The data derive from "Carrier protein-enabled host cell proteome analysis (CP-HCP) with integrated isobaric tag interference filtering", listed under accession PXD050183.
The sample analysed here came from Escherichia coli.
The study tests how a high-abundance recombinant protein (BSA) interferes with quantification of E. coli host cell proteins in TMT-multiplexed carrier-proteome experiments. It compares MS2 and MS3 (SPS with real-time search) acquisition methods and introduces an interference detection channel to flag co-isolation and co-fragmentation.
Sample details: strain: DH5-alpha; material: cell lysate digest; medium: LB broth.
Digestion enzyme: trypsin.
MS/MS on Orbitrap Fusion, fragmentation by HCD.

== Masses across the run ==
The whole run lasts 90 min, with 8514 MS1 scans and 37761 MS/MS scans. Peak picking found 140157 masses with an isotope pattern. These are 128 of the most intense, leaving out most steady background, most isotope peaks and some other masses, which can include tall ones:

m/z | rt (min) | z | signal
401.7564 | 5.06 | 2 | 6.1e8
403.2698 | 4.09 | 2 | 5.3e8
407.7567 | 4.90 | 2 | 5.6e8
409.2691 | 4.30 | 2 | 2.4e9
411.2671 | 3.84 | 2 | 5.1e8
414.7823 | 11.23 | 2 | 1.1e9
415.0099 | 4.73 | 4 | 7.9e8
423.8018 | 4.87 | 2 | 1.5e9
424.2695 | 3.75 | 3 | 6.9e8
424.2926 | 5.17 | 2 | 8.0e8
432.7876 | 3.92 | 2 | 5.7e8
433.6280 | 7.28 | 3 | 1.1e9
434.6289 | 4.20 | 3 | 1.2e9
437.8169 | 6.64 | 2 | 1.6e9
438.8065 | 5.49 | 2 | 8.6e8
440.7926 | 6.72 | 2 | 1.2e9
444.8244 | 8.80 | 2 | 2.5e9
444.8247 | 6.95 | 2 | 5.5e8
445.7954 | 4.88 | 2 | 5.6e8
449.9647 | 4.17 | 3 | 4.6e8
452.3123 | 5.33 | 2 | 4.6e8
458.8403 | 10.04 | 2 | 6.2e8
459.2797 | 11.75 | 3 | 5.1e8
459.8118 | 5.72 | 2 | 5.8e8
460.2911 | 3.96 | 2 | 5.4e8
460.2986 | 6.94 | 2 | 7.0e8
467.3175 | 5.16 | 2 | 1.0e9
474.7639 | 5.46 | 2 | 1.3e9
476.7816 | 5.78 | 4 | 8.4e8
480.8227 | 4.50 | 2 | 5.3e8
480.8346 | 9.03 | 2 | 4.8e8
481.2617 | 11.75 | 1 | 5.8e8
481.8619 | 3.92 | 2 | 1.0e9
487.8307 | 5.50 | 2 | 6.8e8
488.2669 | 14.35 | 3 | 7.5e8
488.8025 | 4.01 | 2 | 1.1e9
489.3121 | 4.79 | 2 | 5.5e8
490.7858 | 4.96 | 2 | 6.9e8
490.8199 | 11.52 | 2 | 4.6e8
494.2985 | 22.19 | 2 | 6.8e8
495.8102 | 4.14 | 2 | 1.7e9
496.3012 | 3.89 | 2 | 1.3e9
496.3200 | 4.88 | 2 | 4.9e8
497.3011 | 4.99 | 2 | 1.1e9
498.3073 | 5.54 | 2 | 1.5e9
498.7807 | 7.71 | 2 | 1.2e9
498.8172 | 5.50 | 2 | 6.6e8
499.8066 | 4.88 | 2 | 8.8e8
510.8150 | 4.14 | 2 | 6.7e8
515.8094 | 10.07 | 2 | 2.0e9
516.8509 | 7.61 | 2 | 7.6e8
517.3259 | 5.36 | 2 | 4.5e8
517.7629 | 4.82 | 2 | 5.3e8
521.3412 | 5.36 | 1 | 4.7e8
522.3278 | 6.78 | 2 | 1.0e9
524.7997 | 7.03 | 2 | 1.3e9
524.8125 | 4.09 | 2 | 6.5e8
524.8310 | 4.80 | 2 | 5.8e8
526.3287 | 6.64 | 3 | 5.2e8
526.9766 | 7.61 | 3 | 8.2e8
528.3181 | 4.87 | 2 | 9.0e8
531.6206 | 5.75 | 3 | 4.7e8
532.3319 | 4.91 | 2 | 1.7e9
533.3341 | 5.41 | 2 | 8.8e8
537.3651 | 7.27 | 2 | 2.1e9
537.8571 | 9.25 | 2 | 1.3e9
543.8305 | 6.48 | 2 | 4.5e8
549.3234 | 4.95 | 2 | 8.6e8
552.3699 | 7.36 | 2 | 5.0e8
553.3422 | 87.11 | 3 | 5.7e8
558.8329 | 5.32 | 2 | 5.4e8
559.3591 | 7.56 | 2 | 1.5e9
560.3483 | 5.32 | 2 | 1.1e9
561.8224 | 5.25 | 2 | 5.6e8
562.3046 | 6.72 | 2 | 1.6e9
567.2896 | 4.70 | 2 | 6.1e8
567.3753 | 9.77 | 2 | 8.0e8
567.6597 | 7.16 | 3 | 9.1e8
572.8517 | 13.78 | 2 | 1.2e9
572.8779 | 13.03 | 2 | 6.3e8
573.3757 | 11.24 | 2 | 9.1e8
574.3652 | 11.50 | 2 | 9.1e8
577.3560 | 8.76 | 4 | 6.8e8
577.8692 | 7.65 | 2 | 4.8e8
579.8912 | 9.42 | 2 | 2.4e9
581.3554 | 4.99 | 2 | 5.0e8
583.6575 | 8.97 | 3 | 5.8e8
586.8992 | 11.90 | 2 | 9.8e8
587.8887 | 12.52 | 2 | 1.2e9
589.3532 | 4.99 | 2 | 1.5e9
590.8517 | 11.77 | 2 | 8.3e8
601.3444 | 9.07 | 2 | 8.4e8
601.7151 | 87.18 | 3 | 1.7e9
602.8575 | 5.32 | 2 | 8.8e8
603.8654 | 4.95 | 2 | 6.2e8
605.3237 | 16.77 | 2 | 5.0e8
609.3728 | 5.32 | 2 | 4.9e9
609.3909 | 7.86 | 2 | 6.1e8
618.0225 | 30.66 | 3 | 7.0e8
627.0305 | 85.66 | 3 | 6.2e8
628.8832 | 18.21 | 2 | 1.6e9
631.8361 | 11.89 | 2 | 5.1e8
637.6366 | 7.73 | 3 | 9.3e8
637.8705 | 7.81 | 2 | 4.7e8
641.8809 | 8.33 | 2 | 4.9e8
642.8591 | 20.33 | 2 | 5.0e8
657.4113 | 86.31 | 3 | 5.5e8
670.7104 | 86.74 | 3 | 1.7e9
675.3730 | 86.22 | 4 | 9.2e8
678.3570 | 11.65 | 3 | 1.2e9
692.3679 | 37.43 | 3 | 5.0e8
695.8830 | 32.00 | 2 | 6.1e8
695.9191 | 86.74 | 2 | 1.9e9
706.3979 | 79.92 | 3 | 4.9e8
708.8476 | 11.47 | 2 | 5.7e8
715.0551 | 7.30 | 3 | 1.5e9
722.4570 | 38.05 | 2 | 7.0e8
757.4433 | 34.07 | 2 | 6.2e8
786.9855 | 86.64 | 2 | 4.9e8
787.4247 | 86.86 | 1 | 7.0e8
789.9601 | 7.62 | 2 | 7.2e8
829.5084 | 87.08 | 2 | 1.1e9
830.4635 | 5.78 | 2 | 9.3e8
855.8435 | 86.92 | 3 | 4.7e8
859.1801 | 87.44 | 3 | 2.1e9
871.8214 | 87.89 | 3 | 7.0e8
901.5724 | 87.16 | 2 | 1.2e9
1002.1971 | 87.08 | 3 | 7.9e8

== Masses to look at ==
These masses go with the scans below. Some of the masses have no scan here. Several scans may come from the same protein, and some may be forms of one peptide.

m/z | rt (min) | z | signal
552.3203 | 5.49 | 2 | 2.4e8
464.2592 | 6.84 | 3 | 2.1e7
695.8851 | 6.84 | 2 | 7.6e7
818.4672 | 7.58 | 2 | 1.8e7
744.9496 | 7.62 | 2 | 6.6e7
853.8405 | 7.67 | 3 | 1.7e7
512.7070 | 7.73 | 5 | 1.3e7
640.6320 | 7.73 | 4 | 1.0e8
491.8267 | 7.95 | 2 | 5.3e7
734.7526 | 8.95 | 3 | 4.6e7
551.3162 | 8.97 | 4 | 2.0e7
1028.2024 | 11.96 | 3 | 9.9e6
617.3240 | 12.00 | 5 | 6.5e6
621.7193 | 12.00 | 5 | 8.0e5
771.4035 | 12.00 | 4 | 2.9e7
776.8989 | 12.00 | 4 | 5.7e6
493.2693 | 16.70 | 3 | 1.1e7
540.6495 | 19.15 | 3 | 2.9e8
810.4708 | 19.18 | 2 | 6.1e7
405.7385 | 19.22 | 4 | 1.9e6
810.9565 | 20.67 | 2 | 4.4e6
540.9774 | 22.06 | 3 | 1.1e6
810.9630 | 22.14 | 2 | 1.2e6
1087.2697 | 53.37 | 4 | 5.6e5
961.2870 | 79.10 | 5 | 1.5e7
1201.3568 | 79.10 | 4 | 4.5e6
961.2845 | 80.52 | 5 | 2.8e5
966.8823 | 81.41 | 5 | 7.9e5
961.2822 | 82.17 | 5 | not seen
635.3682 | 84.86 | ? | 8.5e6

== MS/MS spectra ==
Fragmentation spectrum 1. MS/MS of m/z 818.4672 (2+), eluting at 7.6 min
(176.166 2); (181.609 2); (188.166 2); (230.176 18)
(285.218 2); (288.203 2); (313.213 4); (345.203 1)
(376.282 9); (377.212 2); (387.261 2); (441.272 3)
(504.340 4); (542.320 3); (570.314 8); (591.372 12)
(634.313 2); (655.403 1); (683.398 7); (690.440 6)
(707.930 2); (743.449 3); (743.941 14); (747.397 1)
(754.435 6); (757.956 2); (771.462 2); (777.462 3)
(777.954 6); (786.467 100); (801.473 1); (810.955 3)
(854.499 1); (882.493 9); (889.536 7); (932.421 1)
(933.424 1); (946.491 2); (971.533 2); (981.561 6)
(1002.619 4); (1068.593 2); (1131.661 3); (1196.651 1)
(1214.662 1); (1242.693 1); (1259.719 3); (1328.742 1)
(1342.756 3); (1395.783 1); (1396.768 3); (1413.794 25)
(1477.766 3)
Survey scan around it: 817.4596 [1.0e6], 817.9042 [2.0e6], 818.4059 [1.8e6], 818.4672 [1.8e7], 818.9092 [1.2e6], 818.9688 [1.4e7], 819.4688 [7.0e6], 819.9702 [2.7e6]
Sequence: [+229.1629]-M[+15.9949]QELAQVSQK[+229.1629], probability 99%
Source protein: Chaperone protein DnaK (dnaK, P0A6Z0)
Labelled peaks: y1 = 376.282; b1 = 377.212; b2-CH4SO = 441.272; y2 = 504.340; b3-CH4SO = 570.314; y3 = 591.372; b3 = 634.313; b4-CH4SO = 683.398; y4 = 690.440; b4 = 747.397; b5-CH4SO = 754.435; parent-CH4SO++ = 786.467; y5-NH3 = 801.473; b6-CH4SO = 882.493; y6 = 889.536; b6 = 946.491; b7-CH4SO = 981.561; y7 = 1002.619; b8-CH4SO = 1068.593; y8 = 1131.661; b9-CH4SO = 1196.651; y9-NH3 = 1242.693; y9 = 1259.719

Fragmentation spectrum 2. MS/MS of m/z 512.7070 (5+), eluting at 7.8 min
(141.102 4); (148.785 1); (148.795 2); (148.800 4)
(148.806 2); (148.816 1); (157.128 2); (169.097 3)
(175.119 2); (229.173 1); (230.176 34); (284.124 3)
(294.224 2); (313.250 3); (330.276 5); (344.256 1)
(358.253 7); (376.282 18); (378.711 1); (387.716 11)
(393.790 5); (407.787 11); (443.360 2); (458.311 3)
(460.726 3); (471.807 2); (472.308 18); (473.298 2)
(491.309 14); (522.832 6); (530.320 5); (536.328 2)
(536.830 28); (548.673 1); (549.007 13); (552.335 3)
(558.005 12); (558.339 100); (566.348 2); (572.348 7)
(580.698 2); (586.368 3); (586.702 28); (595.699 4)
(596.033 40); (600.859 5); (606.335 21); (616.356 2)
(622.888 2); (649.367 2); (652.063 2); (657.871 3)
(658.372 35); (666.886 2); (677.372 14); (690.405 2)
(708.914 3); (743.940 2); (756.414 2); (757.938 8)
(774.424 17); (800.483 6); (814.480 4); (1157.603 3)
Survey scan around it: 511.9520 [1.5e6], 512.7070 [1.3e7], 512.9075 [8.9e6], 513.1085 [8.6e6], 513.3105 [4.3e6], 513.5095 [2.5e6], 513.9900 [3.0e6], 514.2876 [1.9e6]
Sequence: [+229.1629]-K[+229.1629]QVEEAGDK[+229.1629]LPADDK[+229.1629], probability 99%
Source protein: Chaperone protein DnaK (dnaK, P0A6Z0)
Labelled peaks: int(PA-CO) = 141.102; int(PA) = 169.097; b1++ = 294.224; b2++ = 358.253; y1 = 376.282; y5-H2O++ = 378.711; y5++ = 387.716; b3++ = 407.787; b4++ = 472.308; y2-H2O = 473.298; y2 = 491.309; int(GDK[+229.1629]) = 530.320; b5++ = 536.830; b9+++ = 558.339; b6++ = 572.348; b10+++ = 596.033; b7++ = 600.859; y3 = 606.335; y7++ = 622.888; b8-H2O++ = 649.367; b12+++ = 652.063; b8++ = 658.372; y4 = 677.372; b13+++ = 690.405; y9++ = 708.914; y5-H2O = 756.414; y5 = 774.424

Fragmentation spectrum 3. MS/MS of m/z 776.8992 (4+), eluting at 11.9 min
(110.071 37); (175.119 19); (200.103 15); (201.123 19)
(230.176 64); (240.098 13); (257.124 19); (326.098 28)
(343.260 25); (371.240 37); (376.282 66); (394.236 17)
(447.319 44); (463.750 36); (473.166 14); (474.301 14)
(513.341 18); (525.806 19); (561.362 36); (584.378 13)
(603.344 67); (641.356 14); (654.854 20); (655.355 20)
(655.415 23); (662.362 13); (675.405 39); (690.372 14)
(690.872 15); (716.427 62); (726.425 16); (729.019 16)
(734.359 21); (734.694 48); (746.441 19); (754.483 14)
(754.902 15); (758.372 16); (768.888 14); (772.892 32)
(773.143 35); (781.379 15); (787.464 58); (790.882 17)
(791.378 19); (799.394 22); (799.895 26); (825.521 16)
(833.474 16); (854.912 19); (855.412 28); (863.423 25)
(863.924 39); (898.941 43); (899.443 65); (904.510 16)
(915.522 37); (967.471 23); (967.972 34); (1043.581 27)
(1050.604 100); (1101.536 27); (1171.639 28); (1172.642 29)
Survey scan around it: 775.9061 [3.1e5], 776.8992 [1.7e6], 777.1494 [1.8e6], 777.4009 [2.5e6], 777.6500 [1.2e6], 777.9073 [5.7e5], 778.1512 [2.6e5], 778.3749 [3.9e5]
Sequence: [+229.1629]-LMEIAQQQHAQQQTAGADASANNAK[+229.1629] + a sodium ion in place of a proton (+21.982 Da) (site open), probability 90%
Source protein: Chaperone protein DnaK (dnaK, P0A6Z0)
Labelled peaks: imm(H) = 110.071; int(AQ) = 200.103; int(QQ) = 257.124; b1 = 343.260; y1 = 376.282; y2 = 447.319; b2 = 474.301; y3 = 561.362; b3 = 603.344; b9++ = 654.854; b9++ isotope = 655.355; y4 = 675.405; b10++ = 690.372; b10++ isotope = 690.872; b4 = 716.427; y5 = 746.441; b5 = 787.464; y14-NH3++ = 790.882; y14-NH3++ isotope = 791.378; y14++ = 799.394; y14++ isotope = 799.895; y6 = 833.474; y15-NH3++ = 854.912; y15-NH3++ isotope = 855.412; y15++ = 863.423; y15++ isotope = 863.924; y16++ = 898.941; y16++ isotope = 899.443; y7 = 904.510; b6 = 915.522; y17++ = 967.471; y17++ isotope = 967.972; b7 = 1043.581; b8 = 1171.639; b8 isotope = 1172.642

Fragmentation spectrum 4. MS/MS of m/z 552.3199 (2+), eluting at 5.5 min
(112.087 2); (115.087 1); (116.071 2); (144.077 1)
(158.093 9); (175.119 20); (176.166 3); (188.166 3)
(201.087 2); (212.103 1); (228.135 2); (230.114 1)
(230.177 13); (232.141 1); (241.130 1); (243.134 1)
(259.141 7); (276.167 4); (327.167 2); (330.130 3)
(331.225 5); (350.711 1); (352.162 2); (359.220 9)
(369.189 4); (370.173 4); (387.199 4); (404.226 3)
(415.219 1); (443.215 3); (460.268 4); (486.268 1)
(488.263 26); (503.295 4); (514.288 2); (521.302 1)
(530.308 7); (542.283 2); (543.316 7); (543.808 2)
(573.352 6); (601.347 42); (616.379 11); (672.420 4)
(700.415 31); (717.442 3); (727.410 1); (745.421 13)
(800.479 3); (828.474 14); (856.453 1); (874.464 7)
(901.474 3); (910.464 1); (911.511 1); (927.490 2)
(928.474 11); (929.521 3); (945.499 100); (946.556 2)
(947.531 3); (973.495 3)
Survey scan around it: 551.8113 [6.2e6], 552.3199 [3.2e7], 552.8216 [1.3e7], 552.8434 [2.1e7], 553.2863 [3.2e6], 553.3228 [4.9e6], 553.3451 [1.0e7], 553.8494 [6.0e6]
Sequence: [+229.1629]-EELVQTR, probability 99%
Source protein: Chaperone protein DnaK (dnaK, P0A6Z0)
Labelled peaks: imm(R-NH3) = 112.087; y1-NH3 = 158.093; y1 = 175.119; int(QT-H2O) = 212.103; int(VQ) = 228.135; int(QT) = 230.114; int(EL) = 243.134; y2-NH3 = 259.141; y2 = 276.167; b1 = 359.220; y3-NH3 = 387.199; y3 = 404.226; a2 = 460.268; y4-NH3 = 486.268; b2 = 488.263; y4 = 503.295; parent-H2O++ = 543.316; parent-NH3++ = 543.808; a3 = 573.352; b3 = 601.347; y5 = 616.379; a4 = 672.420; b4 = 700.415; y6-H2O = 727.410; y6 = 745.421; a5 = 800.479; b5 = 828.474; b6-H2O = 911.511; b6 = 929.521

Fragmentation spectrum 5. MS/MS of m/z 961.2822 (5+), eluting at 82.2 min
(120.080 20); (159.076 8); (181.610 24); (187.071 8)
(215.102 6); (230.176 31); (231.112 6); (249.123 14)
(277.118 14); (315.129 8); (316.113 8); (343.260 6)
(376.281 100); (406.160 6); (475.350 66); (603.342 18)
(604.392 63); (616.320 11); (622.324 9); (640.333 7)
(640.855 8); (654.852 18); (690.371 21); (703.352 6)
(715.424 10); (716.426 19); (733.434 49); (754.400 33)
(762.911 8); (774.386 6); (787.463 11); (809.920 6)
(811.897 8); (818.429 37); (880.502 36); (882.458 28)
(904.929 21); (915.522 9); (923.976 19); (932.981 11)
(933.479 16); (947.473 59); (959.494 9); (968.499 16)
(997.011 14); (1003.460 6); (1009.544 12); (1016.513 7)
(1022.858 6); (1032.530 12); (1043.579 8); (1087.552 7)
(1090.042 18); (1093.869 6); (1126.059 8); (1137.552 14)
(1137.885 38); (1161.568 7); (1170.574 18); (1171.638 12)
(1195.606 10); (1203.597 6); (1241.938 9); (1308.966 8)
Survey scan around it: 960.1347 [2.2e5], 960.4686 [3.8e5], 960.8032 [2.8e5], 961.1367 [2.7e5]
Against scan 3, this peptide measures about 1697.81 Da heavier. Recurring here: that scan's b4, b5, b6, b7, b8, b9++, b10++ and y1.
Sequence: [+229.1629]-LMEIAQQQHAQQQTAGADASANNAK[+229.1629]DDDVVDAEFEEVK[+229.1629], probability 99%
Source protein: Chaperone protein DnaK (dnaK, P0A6Z0)
Labelled peaks: imm(F) = 120.080; int(AS) = 159.076; int(AD) = 187.071; int(DV) = 215.102; int(EF-CO) = 249.123; int(EF) = 277.118; int(AGAD) = 315.129; int(DAE) = 316.113; b1 = 343.260; y1 = 376.281; int(EFE) = 406.160; y2 = 475.350; b3 = 603.342; y3 = 604.392; b9++ = 654.852; b10++ = 690.371; int(K[+229.1629]DDD) = 703.352; y4-H2O = 715.424; b4 = 716.426; y4 = 733.434; b11++ = 754.400; b5 = 787.463; b12-NH3++ = 809.920; b12++ = 818.429; y5 = 880.502; b13++ = 882.458; b6 = 915.522; b14-H2O++ = 923.976; b14++ = 932.981; b14++ isotope = 933.479; b15-H2O++ = 959.494; b15++ = 968.499; b16++ = 997.011; y6 = 1009.544; b17++ = 1032.530; b7 = 1043.579; b18++ = 1090.042; b8 = 1171.638; y8 = 1195.606

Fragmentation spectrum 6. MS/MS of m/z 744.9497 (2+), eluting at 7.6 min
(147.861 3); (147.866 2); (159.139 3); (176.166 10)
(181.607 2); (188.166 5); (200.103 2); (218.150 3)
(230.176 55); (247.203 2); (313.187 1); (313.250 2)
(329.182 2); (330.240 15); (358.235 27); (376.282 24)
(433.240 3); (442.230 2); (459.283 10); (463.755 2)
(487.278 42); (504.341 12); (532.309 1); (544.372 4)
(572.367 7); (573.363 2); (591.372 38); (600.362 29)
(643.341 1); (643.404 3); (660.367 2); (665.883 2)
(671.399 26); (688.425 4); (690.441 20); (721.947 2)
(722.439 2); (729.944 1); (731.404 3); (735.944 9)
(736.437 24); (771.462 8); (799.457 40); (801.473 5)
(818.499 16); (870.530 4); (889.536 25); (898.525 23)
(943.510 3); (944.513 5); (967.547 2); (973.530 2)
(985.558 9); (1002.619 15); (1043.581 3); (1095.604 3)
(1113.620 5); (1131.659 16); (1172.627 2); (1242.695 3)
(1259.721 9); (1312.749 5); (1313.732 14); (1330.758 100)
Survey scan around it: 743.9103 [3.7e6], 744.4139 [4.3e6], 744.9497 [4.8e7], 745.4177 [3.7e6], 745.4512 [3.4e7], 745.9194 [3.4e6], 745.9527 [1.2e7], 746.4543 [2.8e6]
Relative to scan 1, the neutral mass is about 147.04 Da lighter. Shared peaks include that scan's y1, y2, y3, y4, y6, y7 and y8. Shifted by that mass: that scan's b3 to 487.278 (b2 here), b4 to 600.362 (b3 here), b6 to 799.457 (b5 here).
Sequence: [+229.1629]-QELAQVSQK[+229.1629], probability 99%
Source protein: Chaperone protein DnaK (dnaK, P0A6Z0)
Labelled peaks: int(AQ) = 200.103; int(LAQ) = 313.187; a1 = 330.240; b1 = 358.235; y1 = 376.282; a2 = 459.283; b2 = 487.278; y2 = 504.341; a3 = 572.367; y3-H2O = 573.363; y3 = 591.372; b3 = 600.362; a4 = 643.404; b4 = 671.399; y4 = 690.441; parent-H2O++ = 735.944; parent-NH3++ = 736.437; a5 = 771.462; b5 = 799.457; y5-NH3 = 801.473; y5 = 818.499; a6 = 870.530; y6 = 889.536; b6 = 898.525; b7-H2O = 967.547; b7 = 985.558; y7 = 1002.619; b8-H2O = 1095.604; b8 = 1113.620; y8 = 1131.659

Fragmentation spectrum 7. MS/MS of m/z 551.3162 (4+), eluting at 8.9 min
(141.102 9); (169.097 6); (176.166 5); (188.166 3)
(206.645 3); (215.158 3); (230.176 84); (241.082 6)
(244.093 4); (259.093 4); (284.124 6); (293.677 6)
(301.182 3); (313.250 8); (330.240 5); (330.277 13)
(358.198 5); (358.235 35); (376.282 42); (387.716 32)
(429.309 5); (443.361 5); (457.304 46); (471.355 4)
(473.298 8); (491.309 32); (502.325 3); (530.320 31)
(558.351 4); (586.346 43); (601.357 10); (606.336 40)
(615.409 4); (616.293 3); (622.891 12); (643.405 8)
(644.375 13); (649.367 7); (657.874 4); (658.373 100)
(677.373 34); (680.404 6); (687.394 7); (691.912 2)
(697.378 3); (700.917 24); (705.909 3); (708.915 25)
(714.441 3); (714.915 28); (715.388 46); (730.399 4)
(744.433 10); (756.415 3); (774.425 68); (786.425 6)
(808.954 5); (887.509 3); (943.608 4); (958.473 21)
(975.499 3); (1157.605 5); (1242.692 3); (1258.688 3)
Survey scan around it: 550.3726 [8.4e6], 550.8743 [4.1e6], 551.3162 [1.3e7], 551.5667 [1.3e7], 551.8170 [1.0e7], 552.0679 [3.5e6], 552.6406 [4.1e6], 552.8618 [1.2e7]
Compared with scan 2, this peptide measures about 357.26 Da lighter. Shared peaks include that scan's y1, y2, y3, y4, y5, y5++, y7++ and y9++.
Sequence: [+229.1629]-QVEEAGDK[+229.1629]LPADDK[+229.1629], probability 99%
Source protein: Chaperone protein DnaK (dnaK, P0A6Z0)
Labelled peaks: int(PA-CO) = 141.102; int(PA) = 169.097; int(EE-H2O) = 241.082; int(AGD) = 244.093; int(EE) = 259.093; int(PAD) = 284.124; a1 = 330.240; b1 = 358.235; y1 = 376.282; y5++ = 387.716; a2 = 429.309; int(K[+229.1629]L-CO) = 443.361; b2 = 457.304; int(K[+229.1629]L) = 471.355; y2-H2O = 473.298; y2 = 491.309; int(GDK[+229.1629]) = 530.320; a3 = 558.351; b3 = 586.346; int(AGDK[+229.1629]) = 601.357; y3 = 606.336; y7++ = 622.891; int(GDK[+229.1629]L) = 643.405; b8-H2O++ = 649.367; b8++ = 658.373; y4 = 677.373; y8++ = 680.404; a4 = 687.394; b4-H2O = 697.378; b9-H2O++ = 705.909; y9++ = 708.915; b9++ = 714.915; b4 = 715.388; y10++ = 744.433; y5-H2O = 756.415; y5 = 774.425; b5 = 786.425; y11++ = 808.954; y6 = 887.509; b7 = 958.473

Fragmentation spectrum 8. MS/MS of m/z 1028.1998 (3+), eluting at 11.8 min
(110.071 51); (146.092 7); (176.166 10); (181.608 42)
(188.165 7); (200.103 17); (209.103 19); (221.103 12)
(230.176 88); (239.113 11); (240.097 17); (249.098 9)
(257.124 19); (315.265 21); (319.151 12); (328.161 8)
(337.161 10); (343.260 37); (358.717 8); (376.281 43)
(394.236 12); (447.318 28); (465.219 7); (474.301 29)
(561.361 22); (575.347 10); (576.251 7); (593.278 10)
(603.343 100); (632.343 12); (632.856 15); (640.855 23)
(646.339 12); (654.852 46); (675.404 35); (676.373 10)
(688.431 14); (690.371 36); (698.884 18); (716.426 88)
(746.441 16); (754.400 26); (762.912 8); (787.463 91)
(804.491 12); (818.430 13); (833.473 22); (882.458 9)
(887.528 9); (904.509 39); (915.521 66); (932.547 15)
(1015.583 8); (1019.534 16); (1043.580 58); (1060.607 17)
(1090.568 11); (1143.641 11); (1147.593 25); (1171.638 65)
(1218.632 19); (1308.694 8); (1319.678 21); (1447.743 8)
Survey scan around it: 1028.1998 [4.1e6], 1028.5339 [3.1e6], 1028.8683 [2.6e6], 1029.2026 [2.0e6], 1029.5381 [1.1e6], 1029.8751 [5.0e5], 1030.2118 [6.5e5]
Compared with scan 3, the neutral mass is about 21.99 Da lighter. The peaks in common include that scan's b10++, y1, y2, y3, y4, y5, y6 and y7.
Sequence: [+229.1629]-LMEIAQQQHAQQQTAGADASANNAK[+229.1629], probability 99%
Source protein: Chaperone protein DnaK (dnaK, P0A6Z0)
Labelled peaks: imm(H) = 110.071; int(AQ) = 200.103; int(HA) = 209.103; int(QQ) = 257.124; a1 = 315.265; int(AQQ) = 328.161; int(QHA) = 337.161; b1 = 343.260; y1 = 376.281; y2 = 447.318; int(QQHA) = 465.219; b2 = 474.301; y3 = 561.361; a3 = 575.347; b3 = 603.343; b9-NH3++ = 646.339; b9++ = 654.852; y4 = 675.404; a4 = 688.431; b10++ = 690.371; b4 = 716.426; y5 = 746.441; b11++ = 754.400; b5 = 787.463; b12++ = 818.430; y6 = 833.473; b13++ = 882.458; a6 = 887.528; y7 = 904.509; b6 = 915.521; a7 = 1015.583; y8 = 1019.534; b7 = 1043.580; y9 = 1090.568; a8 = 1143.641; y10 = 1147.593; b8 = 1171.638; y11 = 1218.632; b9 = 1308.694; y12 = 1319.678; y13 = 1447.743

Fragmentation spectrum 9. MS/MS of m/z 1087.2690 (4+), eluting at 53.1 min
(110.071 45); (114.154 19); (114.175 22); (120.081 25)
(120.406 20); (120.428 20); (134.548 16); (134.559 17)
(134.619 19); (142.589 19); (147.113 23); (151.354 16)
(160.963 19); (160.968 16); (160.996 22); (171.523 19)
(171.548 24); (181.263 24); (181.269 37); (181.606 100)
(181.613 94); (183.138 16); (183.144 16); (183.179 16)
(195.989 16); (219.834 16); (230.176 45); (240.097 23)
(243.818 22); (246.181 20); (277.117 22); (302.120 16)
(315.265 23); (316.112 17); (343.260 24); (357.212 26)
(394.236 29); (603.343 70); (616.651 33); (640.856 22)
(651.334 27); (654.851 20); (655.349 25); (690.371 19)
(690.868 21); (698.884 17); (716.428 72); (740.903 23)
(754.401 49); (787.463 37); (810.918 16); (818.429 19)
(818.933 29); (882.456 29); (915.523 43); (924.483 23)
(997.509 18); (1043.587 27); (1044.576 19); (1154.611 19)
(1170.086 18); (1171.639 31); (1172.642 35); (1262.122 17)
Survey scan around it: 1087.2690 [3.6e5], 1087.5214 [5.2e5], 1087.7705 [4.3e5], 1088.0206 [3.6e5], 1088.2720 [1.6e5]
Against scan 5, the neutral mass is about 456.33 Da lighter. Recurring here: that scan's b6, b7, b8, b9++, b10++, b11++, b12++ and b13++.
Sequence: [+229.1629]-LMEIAQQQHAQQQTAGADASANNAK[+229.1629]DDDVVDAEFEE, probability 90%
Source protein: Chaperone protein DnaK (dnaK, P0A6Z0)
Labelled peaks: imm(H) = 110.071; imm(F) = 120.081; a1 = 315.265; b1 = 343.260; b3 = 603.343; b9++ = 654.851; b9++ isotope = 655.349; b10++ = 690.371; b10++ isotope = 690.868; b4 = 716.428; b11++ = 754.401; b5 = 787.463; b12++ = 818.429; b12++ isotope = 818.933; b13++ = 882.456; b6 = 915.523; b14-NH3++ = 924.483; b7 = 1043.587; b8-NH3 = 1154.611; b8 = 1171.639; b8 isotope = 1172.642

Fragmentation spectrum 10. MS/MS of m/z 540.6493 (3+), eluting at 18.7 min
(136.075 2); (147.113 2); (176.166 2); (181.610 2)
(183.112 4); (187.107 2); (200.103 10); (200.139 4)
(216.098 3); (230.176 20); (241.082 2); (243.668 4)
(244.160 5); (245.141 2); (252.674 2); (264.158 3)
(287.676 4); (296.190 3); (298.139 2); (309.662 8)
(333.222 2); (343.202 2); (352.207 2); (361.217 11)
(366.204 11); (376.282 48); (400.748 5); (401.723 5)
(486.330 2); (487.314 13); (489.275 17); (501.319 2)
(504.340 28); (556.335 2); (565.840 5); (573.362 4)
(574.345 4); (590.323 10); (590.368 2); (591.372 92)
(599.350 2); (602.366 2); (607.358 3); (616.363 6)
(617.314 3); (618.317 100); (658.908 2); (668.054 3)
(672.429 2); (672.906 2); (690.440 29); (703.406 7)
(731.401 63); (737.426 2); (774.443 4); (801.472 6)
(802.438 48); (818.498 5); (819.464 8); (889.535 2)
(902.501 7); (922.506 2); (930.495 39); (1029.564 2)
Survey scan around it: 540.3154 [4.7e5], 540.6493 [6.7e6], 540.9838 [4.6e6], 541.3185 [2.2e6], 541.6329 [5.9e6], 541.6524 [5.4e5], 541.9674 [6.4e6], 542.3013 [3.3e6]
Against scan 1, the neutral mass is about 15.99 Da lighter. The peaks in common include scan 1's y1, y2, y3, y4 and y6. Shifted by that mass: that scan's b1 to 361.217, b3 to 618.317, b4 to 731.401, b6 to 930.495.
Sequence: [+229.1629]-MQELAQVSQK[+229.1629], probability 99%
Source protein: Chaperone protein DnaK (dnaK, P0A6Z0)
Labelled peaks: int(VS) = 187.107; int(AQ) = 200.103; int(SQ) = 216.098; y2-NH3++ = 244.160; y2++ = 252.674; y3-NH3++ = 287.676; y3++ = 296.190; a1 = 333.222; b1 = 361.217; y1 = 376.282; y5-H2O++ = 400.748; y2-H2O = 486.330; y2-NH3 = 487.314; b2 = 489.275; y2 = 504.340; y3-H2O = 573.362; y3-NH3 = 574.345; a3 = 590.323; y3 = 591.372; b3 = 618.317; y4-H2O = 672.429; y4 = 690.440; a4 = 703.406; b4 = 731.401; a5 = 774.443; y5-NH3 = 801.472; b5 = 802.438; y5 = 818.498; y6 = 889.535; a6 = 902.501; b6 = 930.495; b7 = 1029.564

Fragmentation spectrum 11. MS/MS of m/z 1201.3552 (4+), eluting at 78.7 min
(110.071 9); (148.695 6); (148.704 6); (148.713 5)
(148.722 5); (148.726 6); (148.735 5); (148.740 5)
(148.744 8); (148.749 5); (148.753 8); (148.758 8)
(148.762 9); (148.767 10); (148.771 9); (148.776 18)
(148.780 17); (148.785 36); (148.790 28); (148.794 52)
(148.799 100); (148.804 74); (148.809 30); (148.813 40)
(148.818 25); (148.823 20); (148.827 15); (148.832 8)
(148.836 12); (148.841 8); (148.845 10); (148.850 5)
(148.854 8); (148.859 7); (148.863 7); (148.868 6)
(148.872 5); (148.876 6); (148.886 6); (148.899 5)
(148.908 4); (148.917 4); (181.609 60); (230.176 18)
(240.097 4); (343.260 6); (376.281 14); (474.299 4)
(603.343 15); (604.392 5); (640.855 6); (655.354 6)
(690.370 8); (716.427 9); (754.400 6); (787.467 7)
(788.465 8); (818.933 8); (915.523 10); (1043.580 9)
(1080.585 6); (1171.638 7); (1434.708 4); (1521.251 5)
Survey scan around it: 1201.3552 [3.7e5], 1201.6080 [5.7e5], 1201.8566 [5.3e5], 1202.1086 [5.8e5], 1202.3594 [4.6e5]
Same neutral mass as scan 5, at another charge, but 3 min earlier. The peaks in common include scan 5's b5, b6, b7, b8, b10++, b11++, y1 and y3.
Sequence: [+229.1629]-LMEIAQQQHAQQQTAGADASANNAK[+229.1629]DDDVVDAEFEEVK[+229.1629], probability 90%
Source protein: Chaperone protein DnaK (dnaK, P0A6Z0)
Labelled peaks: imm(H) = 110.071; b1 = 343.260; y1 = 376.281; b2 = 474.299; b3 = 603.343; y3 = 604.392; b10++ = 690.370; b4 = 716.427; b11++ = 754.400; b5 = 787.467; b6 = 915.523; b7 = 1043.580; y7 = 1080.585; b8 = 1171.638

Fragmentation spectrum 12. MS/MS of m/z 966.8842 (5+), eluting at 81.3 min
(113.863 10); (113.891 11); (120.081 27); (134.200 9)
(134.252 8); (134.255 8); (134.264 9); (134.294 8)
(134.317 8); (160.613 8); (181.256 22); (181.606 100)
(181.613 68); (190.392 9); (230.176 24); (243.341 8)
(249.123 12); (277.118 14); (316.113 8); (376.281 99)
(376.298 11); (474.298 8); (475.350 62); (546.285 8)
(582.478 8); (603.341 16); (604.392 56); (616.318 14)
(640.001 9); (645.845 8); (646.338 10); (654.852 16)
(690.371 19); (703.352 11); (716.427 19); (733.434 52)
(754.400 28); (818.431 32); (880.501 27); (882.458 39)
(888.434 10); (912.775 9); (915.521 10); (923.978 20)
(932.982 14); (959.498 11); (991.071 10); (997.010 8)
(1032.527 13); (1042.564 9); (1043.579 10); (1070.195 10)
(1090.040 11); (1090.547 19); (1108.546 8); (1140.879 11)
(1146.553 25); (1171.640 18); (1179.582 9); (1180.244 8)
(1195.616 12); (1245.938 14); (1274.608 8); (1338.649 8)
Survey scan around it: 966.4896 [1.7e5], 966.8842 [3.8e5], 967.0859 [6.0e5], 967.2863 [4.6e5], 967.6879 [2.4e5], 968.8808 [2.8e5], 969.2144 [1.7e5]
Compared with scan 11, this peptide measures about 27.99 Da heavier. Shared peaks include that scan's b4, b6, b7, b8, b10++, b11++, y1 and y3.
Sequence: [+229.1629]-LMEIAQQQHAQQQTAGADAS[+27.9949]ANNAK[+229.1629]DDDVVDAEFEEVK[+229.1629], probability 75%
Source protein: Chaperone protein DnaK (dnaK, P0A6Z0), if the peptide is right
Labelled peaks: imm(F) = 120.081; int(EF-CO) = 249.123; int(EF) = 277.118; int(DAE) = 316.113; y1 = 376.281; b2 = 474.298; y2 = 475.350; b3 = 603.341; y3 = 604.392; b9-H2O++ = 645.845; b9-NH3++ = 646.338; b9++ = 654.852; b10++ = 690.371; int(K[+229.1629]DDD) = 703.352; b4 = 716.427; y4 = 733.434; b11++ = 754.400; b12++ = 818.431; y5 = 880.501; b13++ = 882.458; b6 = 915.521; b14-H2O++ = 923.978; b14++ = 932.982; b15-H2O++ = 959.498; b16++ = 997.010; b17++ = 1032.527; b7 = 1043.579; b18++ = 1090.040; b18++ isotope = 1090.547; y27+++ = 1108.546; b28+++ = 1146.553; b8 = 1171.640; b29+++ = 1179.582; y8 = 1195.616; b32+++ = 1274.608

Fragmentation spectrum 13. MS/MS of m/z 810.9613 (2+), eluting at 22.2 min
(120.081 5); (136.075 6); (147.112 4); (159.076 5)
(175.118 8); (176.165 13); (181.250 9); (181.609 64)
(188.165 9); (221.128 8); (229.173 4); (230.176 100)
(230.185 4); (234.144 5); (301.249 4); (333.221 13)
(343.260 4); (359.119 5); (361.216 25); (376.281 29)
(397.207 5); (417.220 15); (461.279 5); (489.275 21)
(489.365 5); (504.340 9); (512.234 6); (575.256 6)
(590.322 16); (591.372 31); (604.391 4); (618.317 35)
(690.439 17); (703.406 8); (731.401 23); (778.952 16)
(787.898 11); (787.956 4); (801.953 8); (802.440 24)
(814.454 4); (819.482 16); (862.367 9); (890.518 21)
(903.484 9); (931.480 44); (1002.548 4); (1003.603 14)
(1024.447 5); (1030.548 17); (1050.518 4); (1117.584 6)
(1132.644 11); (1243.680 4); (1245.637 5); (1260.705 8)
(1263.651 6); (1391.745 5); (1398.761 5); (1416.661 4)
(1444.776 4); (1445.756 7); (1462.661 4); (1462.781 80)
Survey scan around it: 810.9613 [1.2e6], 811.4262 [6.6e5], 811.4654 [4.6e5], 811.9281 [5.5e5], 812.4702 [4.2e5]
Compared with scan 10, this peptide measures about 0.98 Da heavier. Recurring here: that scan's b2, b3, b4, b5, y1, y2, y3 and y4. Moved by the same mass: scan 10's b6 to 931.480, b7 to 1030.548, y5 to 819.482, y6 to 890.518.
Sequence: [+229.1629]-MQELAQ[+0.9840]VSQK[+229.1629], probability 99%
Source protein: Chaperone protein DnaK (dnaK, P0A6Z0)
Labelled peaks: a1 = 333.221; b1 = 361.216; y1 = 376.281; a2 = 461.279; b2 = 489.275; y2 = 504.340; a3 = 590.322; y3 = 591.372; b3 = 618.317; y4 = 690.439; a4 = 703.406; b4 = 731.401; parent-H2O++ = 801.953; b5 = 802.440; y5 = 819.482; y6 = 890.518; a6 = 903.484; b6 = 931.480; y7 = 1003.603; b7 = 1030.548; b8 = 1117.584; y8 = 1132.644; y9-NH3 = 1243.680; b9 = 1245.637; y9 = 1260.705

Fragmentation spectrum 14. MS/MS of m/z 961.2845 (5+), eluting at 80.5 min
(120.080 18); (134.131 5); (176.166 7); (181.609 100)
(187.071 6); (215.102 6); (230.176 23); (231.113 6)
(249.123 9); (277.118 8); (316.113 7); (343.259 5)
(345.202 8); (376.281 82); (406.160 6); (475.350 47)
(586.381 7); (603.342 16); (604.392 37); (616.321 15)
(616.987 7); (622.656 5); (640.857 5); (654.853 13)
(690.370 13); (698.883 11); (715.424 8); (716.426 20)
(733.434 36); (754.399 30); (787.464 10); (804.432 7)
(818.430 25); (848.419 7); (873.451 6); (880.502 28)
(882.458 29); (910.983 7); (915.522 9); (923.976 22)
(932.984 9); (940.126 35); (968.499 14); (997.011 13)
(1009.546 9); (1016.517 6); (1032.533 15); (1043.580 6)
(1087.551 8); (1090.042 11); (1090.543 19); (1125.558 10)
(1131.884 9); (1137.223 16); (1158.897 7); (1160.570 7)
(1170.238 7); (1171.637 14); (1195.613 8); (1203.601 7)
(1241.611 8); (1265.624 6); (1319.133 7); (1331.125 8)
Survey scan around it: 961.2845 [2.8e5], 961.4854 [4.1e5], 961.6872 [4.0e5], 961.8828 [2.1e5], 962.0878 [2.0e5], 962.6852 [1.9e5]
Same neutral mass as scan 11, at another charge, but 2 min later. Shared peaks include scan 11's b5, b6, b7, b8, b10++, b11++, y1 and y3.
Sequence: [+229.1629]-LMEIAQQQHAQQQTAGADASANNAK[+229.1629]DDDVVDAEFEEVK[+229.1629], probability 99%
Source protein: Chaperone protein DnaK (dnaK, P0A6Z0)
Labelled peaks: imm(F) = 120.080; int(AD) = 187.071; int(DV) = 215.102; int(EF-CO) = 249.123; int(EF) = 277.118; int(DAE) = 316.113; b1 = 343.259; y1 = 376.281; int(EFE) = 406.160; y2 = 475.350; y3-H2O = 586.381; b3 = 603.342; y3 = 604.392; b9++ = 654.853; b10++ = 690.370; y4-H2O = 715.424; b4 = 716.426; y4 = 733.434; b11++ = 754.399; b5 = 787.464; b12++ = 818.430; b13-H2O++ = 873.451; y5 = 880.502; b13++ = 882.458; b6 = 915.522; b14-H2O++ = 923.976; b14++ = 932.984; b15++ = 968.499; b16++ = 997.011; y6 = 1009.546; b17++ = 1032.533; b7 = 1043.580; b18++ = 1090.042; b18++ isotope = 1090.543; b19++ = 1125.558; b28+++ = 1137.223; b20-NH3++ = 1160.570; b29+++ = 1170.238; b8 = 1171.637; y8 = 1195.613; b31+++ = 1241.611

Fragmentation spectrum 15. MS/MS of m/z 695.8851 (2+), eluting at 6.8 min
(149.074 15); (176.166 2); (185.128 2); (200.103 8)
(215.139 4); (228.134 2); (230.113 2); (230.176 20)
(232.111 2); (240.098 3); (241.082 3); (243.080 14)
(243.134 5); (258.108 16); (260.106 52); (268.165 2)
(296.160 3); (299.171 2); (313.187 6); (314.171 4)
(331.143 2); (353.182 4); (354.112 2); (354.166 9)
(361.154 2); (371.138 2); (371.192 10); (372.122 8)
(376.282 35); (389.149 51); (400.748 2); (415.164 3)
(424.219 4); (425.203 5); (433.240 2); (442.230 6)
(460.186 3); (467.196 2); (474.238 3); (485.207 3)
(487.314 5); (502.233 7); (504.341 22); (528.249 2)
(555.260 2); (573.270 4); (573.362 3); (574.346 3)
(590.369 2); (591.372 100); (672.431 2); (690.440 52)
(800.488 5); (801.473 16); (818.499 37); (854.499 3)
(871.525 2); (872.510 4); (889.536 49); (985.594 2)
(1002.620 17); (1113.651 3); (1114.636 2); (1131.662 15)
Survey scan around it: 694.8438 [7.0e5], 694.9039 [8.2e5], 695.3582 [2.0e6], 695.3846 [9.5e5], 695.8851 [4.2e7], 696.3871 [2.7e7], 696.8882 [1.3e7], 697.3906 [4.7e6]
Against scan 10, this peptide measures about 229.17 Da lighter. The peaks in common include that scan's y1, y2, y3, y4, y5 and y6. Moved by the same mass: scan 10's b2 to 260.106, b3 to 389.149, b4 to 502.233, b5 to 573.270.
Sequence: MQELAQVSQK[+229.1629], probability 99%
Source protein: Chaperone protein DnaK (dnaK, P0A6Z0)
Labelled peaks: int(LA) = 185.128; int(AQ) = 200.103; int(EL-CO) = 215.139; int(QV) = 228.134; int(QE-CO) = 230.113; a2 = 232.111; int(QE-H2O) = 240.098; b2-NH3 = 243.080; int(EL) = 243.134; int(QE) = 258.108; b2 = 260.106; int(ELA-H2O) = 296.160; int(AQV) = 299.171; int(LAQ) = 313.187; int(ELA) = 314.171; int(QEL-H2O) = 353.182; a3 = 361.154; b3-H2O = 371.138; int(QEL) = 371.192; b3-NH3 = 372.122; y1 = 376.282; b3 = 389.149; y5-H2O++ = 400.748; int(QELA) = 442.230; a4 = 474.238; b4-NH3 = 485.207; y2-NH3 = 487.314; b4 = 502.233; y2 = 504.341; b5-H2O = 555.260; b5 = 573.270; y3-H2O = 573.362; y3-NH3 = 574.346; y3 = 591.372; y4-H2O = 672.431; y4 = 690.440; y5-H2O = 800.488; y5-NH3 = 801.473; y5 = 818.499; y6-H2O = 871.525; y6-NH3 = 872.510; y6 = 889.536; y7-NH3 = 985.594; y7 = 1002.620; y8-H2O = 1113.651; y8-NH3 = 1114.636; y8 = 1131.662

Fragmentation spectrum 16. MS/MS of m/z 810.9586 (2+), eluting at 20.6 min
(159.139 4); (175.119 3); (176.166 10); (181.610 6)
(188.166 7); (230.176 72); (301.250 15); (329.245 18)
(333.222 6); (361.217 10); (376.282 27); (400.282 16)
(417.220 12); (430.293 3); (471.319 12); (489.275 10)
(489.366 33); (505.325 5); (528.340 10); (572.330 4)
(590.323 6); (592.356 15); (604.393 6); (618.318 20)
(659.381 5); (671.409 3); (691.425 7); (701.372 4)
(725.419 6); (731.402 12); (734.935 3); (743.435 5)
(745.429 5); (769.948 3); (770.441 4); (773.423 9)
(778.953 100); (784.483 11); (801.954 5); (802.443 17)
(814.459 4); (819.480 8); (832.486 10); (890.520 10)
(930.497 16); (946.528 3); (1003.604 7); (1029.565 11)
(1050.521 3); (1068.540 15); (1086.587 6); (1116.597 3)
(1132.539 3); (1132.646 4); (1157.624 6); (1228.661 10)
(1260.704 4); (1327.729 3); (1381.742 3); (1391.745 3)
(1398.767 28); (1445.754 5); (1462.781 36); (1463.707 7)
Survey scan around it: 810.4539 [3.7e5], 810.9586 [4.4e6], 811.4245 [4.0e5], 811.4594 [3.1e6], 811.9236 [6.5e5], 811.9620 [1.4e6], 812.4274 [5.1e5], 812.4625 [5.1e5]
Same precursor as scan 13, but 2 min earlier. A modification may sit on another residue here, which would move the fragments between the two sites. The peaks in common include scan 13's b4, b5, y1, y5, y6, y7, y8 and y9.
Sequence: [+229.1629]-MQELAQVSQ[+0.9840]K[+229.1629], probability 99%
Source protein: Chaperone protein DnaK (dnaK, P0A6Z0)
Labelled peaks: a1 = 333.222; b1 = 361.217; y1 = 376.282; b2 = 489.275; y2 = 505.325; a3 = 590.323; y3 = 592.356; b3 = 618.318; y4 = 691.425; b4 = 731.402; parent-H2O++ = 801.954; b5 = 802.443; y5 = 819.480; y6 = 890.520; b6 = 930.497; y7 = 1003.604; b7 = 1029.565; b8 = 1116.597; y8 = 1132.646; y9 = 1260.704

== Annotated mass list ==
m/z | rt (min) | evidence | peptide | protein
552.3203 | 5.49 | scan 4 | [+229.1629]-EELVQTR | dnaK
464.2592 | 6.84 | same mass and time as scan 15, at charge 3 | MQELAQVSQK[+229.1629] | dnaK
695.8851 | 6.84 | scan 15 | MQELAQVSQK[+229.1629] | dnaK
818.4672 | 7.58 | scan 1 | [+229.1629]-M[+15.9949]QELAQVSQK[+229.1629] | dnaK
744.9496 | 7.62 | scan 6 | [+229.1629]-QELAQVSQK[+229.1629] | dnaK
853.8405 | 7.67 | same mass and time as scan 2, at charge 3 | [+229.1629]-K[+229.1629]QVEEAGDK[+229.1629]LPADDK[+229.1629] | dnaK
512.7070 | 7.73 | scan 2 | [+229.1629]-K[+229.1629]QVEEAGDK[+229.1629]LPADDK[+229.1629] | dnaK
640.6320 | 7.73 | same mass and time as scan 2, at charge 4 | [+229.1629]-K[+229.1629]QVEEAGDK[+229.1629]LPADDK[+229.1629] | dnaK
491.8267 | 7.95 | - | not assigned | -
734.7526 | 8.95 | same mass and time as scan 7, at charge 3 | [+229.1629]-QVEEAGDK[+229.1629]LPADDK[+229.1629] | dnaK
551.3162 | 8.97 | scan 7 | [+229.1629]-QVEEAGDK[+229.1629]LPADDK[+229.1629] | dnaK
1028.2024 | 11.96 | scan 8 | [+229.1629]-LMEIAQQQHAQQQTAGADASANNAK[+229.1629] | dnaK
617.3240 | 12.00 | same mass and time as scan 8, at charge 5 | [+229.1629]-LMEIAQQQHAQQQTAGADASANNAK[+229.1629] | dnaK
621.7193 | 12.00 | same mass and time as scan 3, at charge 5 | [+229.1629]-LMEIAQQQHAQQQTAGADASANNAK[+229.1629] plus a sodium ion in place of a proton (+21.982 Da), site not determined | dnaK
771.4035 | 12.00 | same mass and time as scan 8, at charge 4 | [+229.1629]-LMEIAQQQHAQQQTAGADASANNAK[+229.1629] | dnaK
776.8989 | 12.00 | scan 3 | [+229.1629]-LMEIAQQQHAQQQTAGADASANNAK[+229.1629] with a sodium ion in place of a proton (+21.982 Da) (unlocalised) | dnaK
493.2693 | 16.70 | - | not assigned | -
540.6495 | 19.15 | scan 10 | [+229.1629]-MQELAQVSQK[+229.1629] | dnaK
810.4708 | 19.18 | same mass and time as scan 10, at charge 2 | [+229.1629]-MQELAQVSQK[+229.1629] | dnaK
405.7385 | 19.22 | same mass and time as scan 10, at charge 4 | [+229.1629]-MQELAQVSQK[+229.1629] | dnaK
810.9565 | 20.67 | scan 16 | [+229.1629]-MQELAQVSQ[+0.9840]K[+229.1629] | dnaK
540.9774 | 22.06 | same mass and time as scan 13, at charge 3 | [+229.1629]-MQELAQ[+0.9840]VSQK[+229.1629] | dnaK
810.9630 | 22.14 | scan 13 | [+229.1629]-MQELAQ[+0.9840]VSQK[+229.1629] | dnaK
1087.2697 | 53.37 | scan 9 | [+229.1629]-LMEIAQQQHAQQQTAGADASANNAK[+229.1629]DDDVVDAEFEE | dnaK
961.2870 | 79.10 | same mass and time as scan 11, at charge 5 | [+229.1629]-LMEIAQQQHAQQQTAGADASANNAK[+229.1629]DDDVVDAEFEEVK[+229.1629] | dnaK
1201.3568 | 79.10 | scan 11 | [+229.1629]-LMEIAQQQHAQQQTAGADASANNAK[+229.1629]DDDVVDAEFEEVK[+229.1629] | dnaK
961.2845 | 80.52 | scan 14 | [+229.1629]-LMEIAQQQHAQQQTAGADASANNAK[+229.1629]DDDVVDAEFEEVK[+229.1629] | dnaK
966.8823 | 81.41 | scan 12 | [+229.1629]-LMEIAQQQHAQQQTAGADAS[+27.9949]ANNAK[+229.1629]DDDVVDAEFEEVK[+229.1629] (uncertain) | dnaK, if the peptide is right
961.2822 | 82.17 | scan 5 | [+229.1629]-LMEIAQQQHAQQQTAGADASANNAK[+229.1629]DDDVVDAEFEEVK[+229.1629] | dnaK
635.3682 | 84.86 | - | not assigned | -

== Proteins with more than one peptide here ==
- Scans 1, 2, 3, 4, 5, 6, 7, 8, 9, 10, 11, 13, 14, 15 and 16: 8 peptides of Chaperone protein DnaK (dnaK, P0A6Z0). These scans cover residues 530-536, 548-562 and 588-635 of its 638 residues. Scan 12 may belong here too.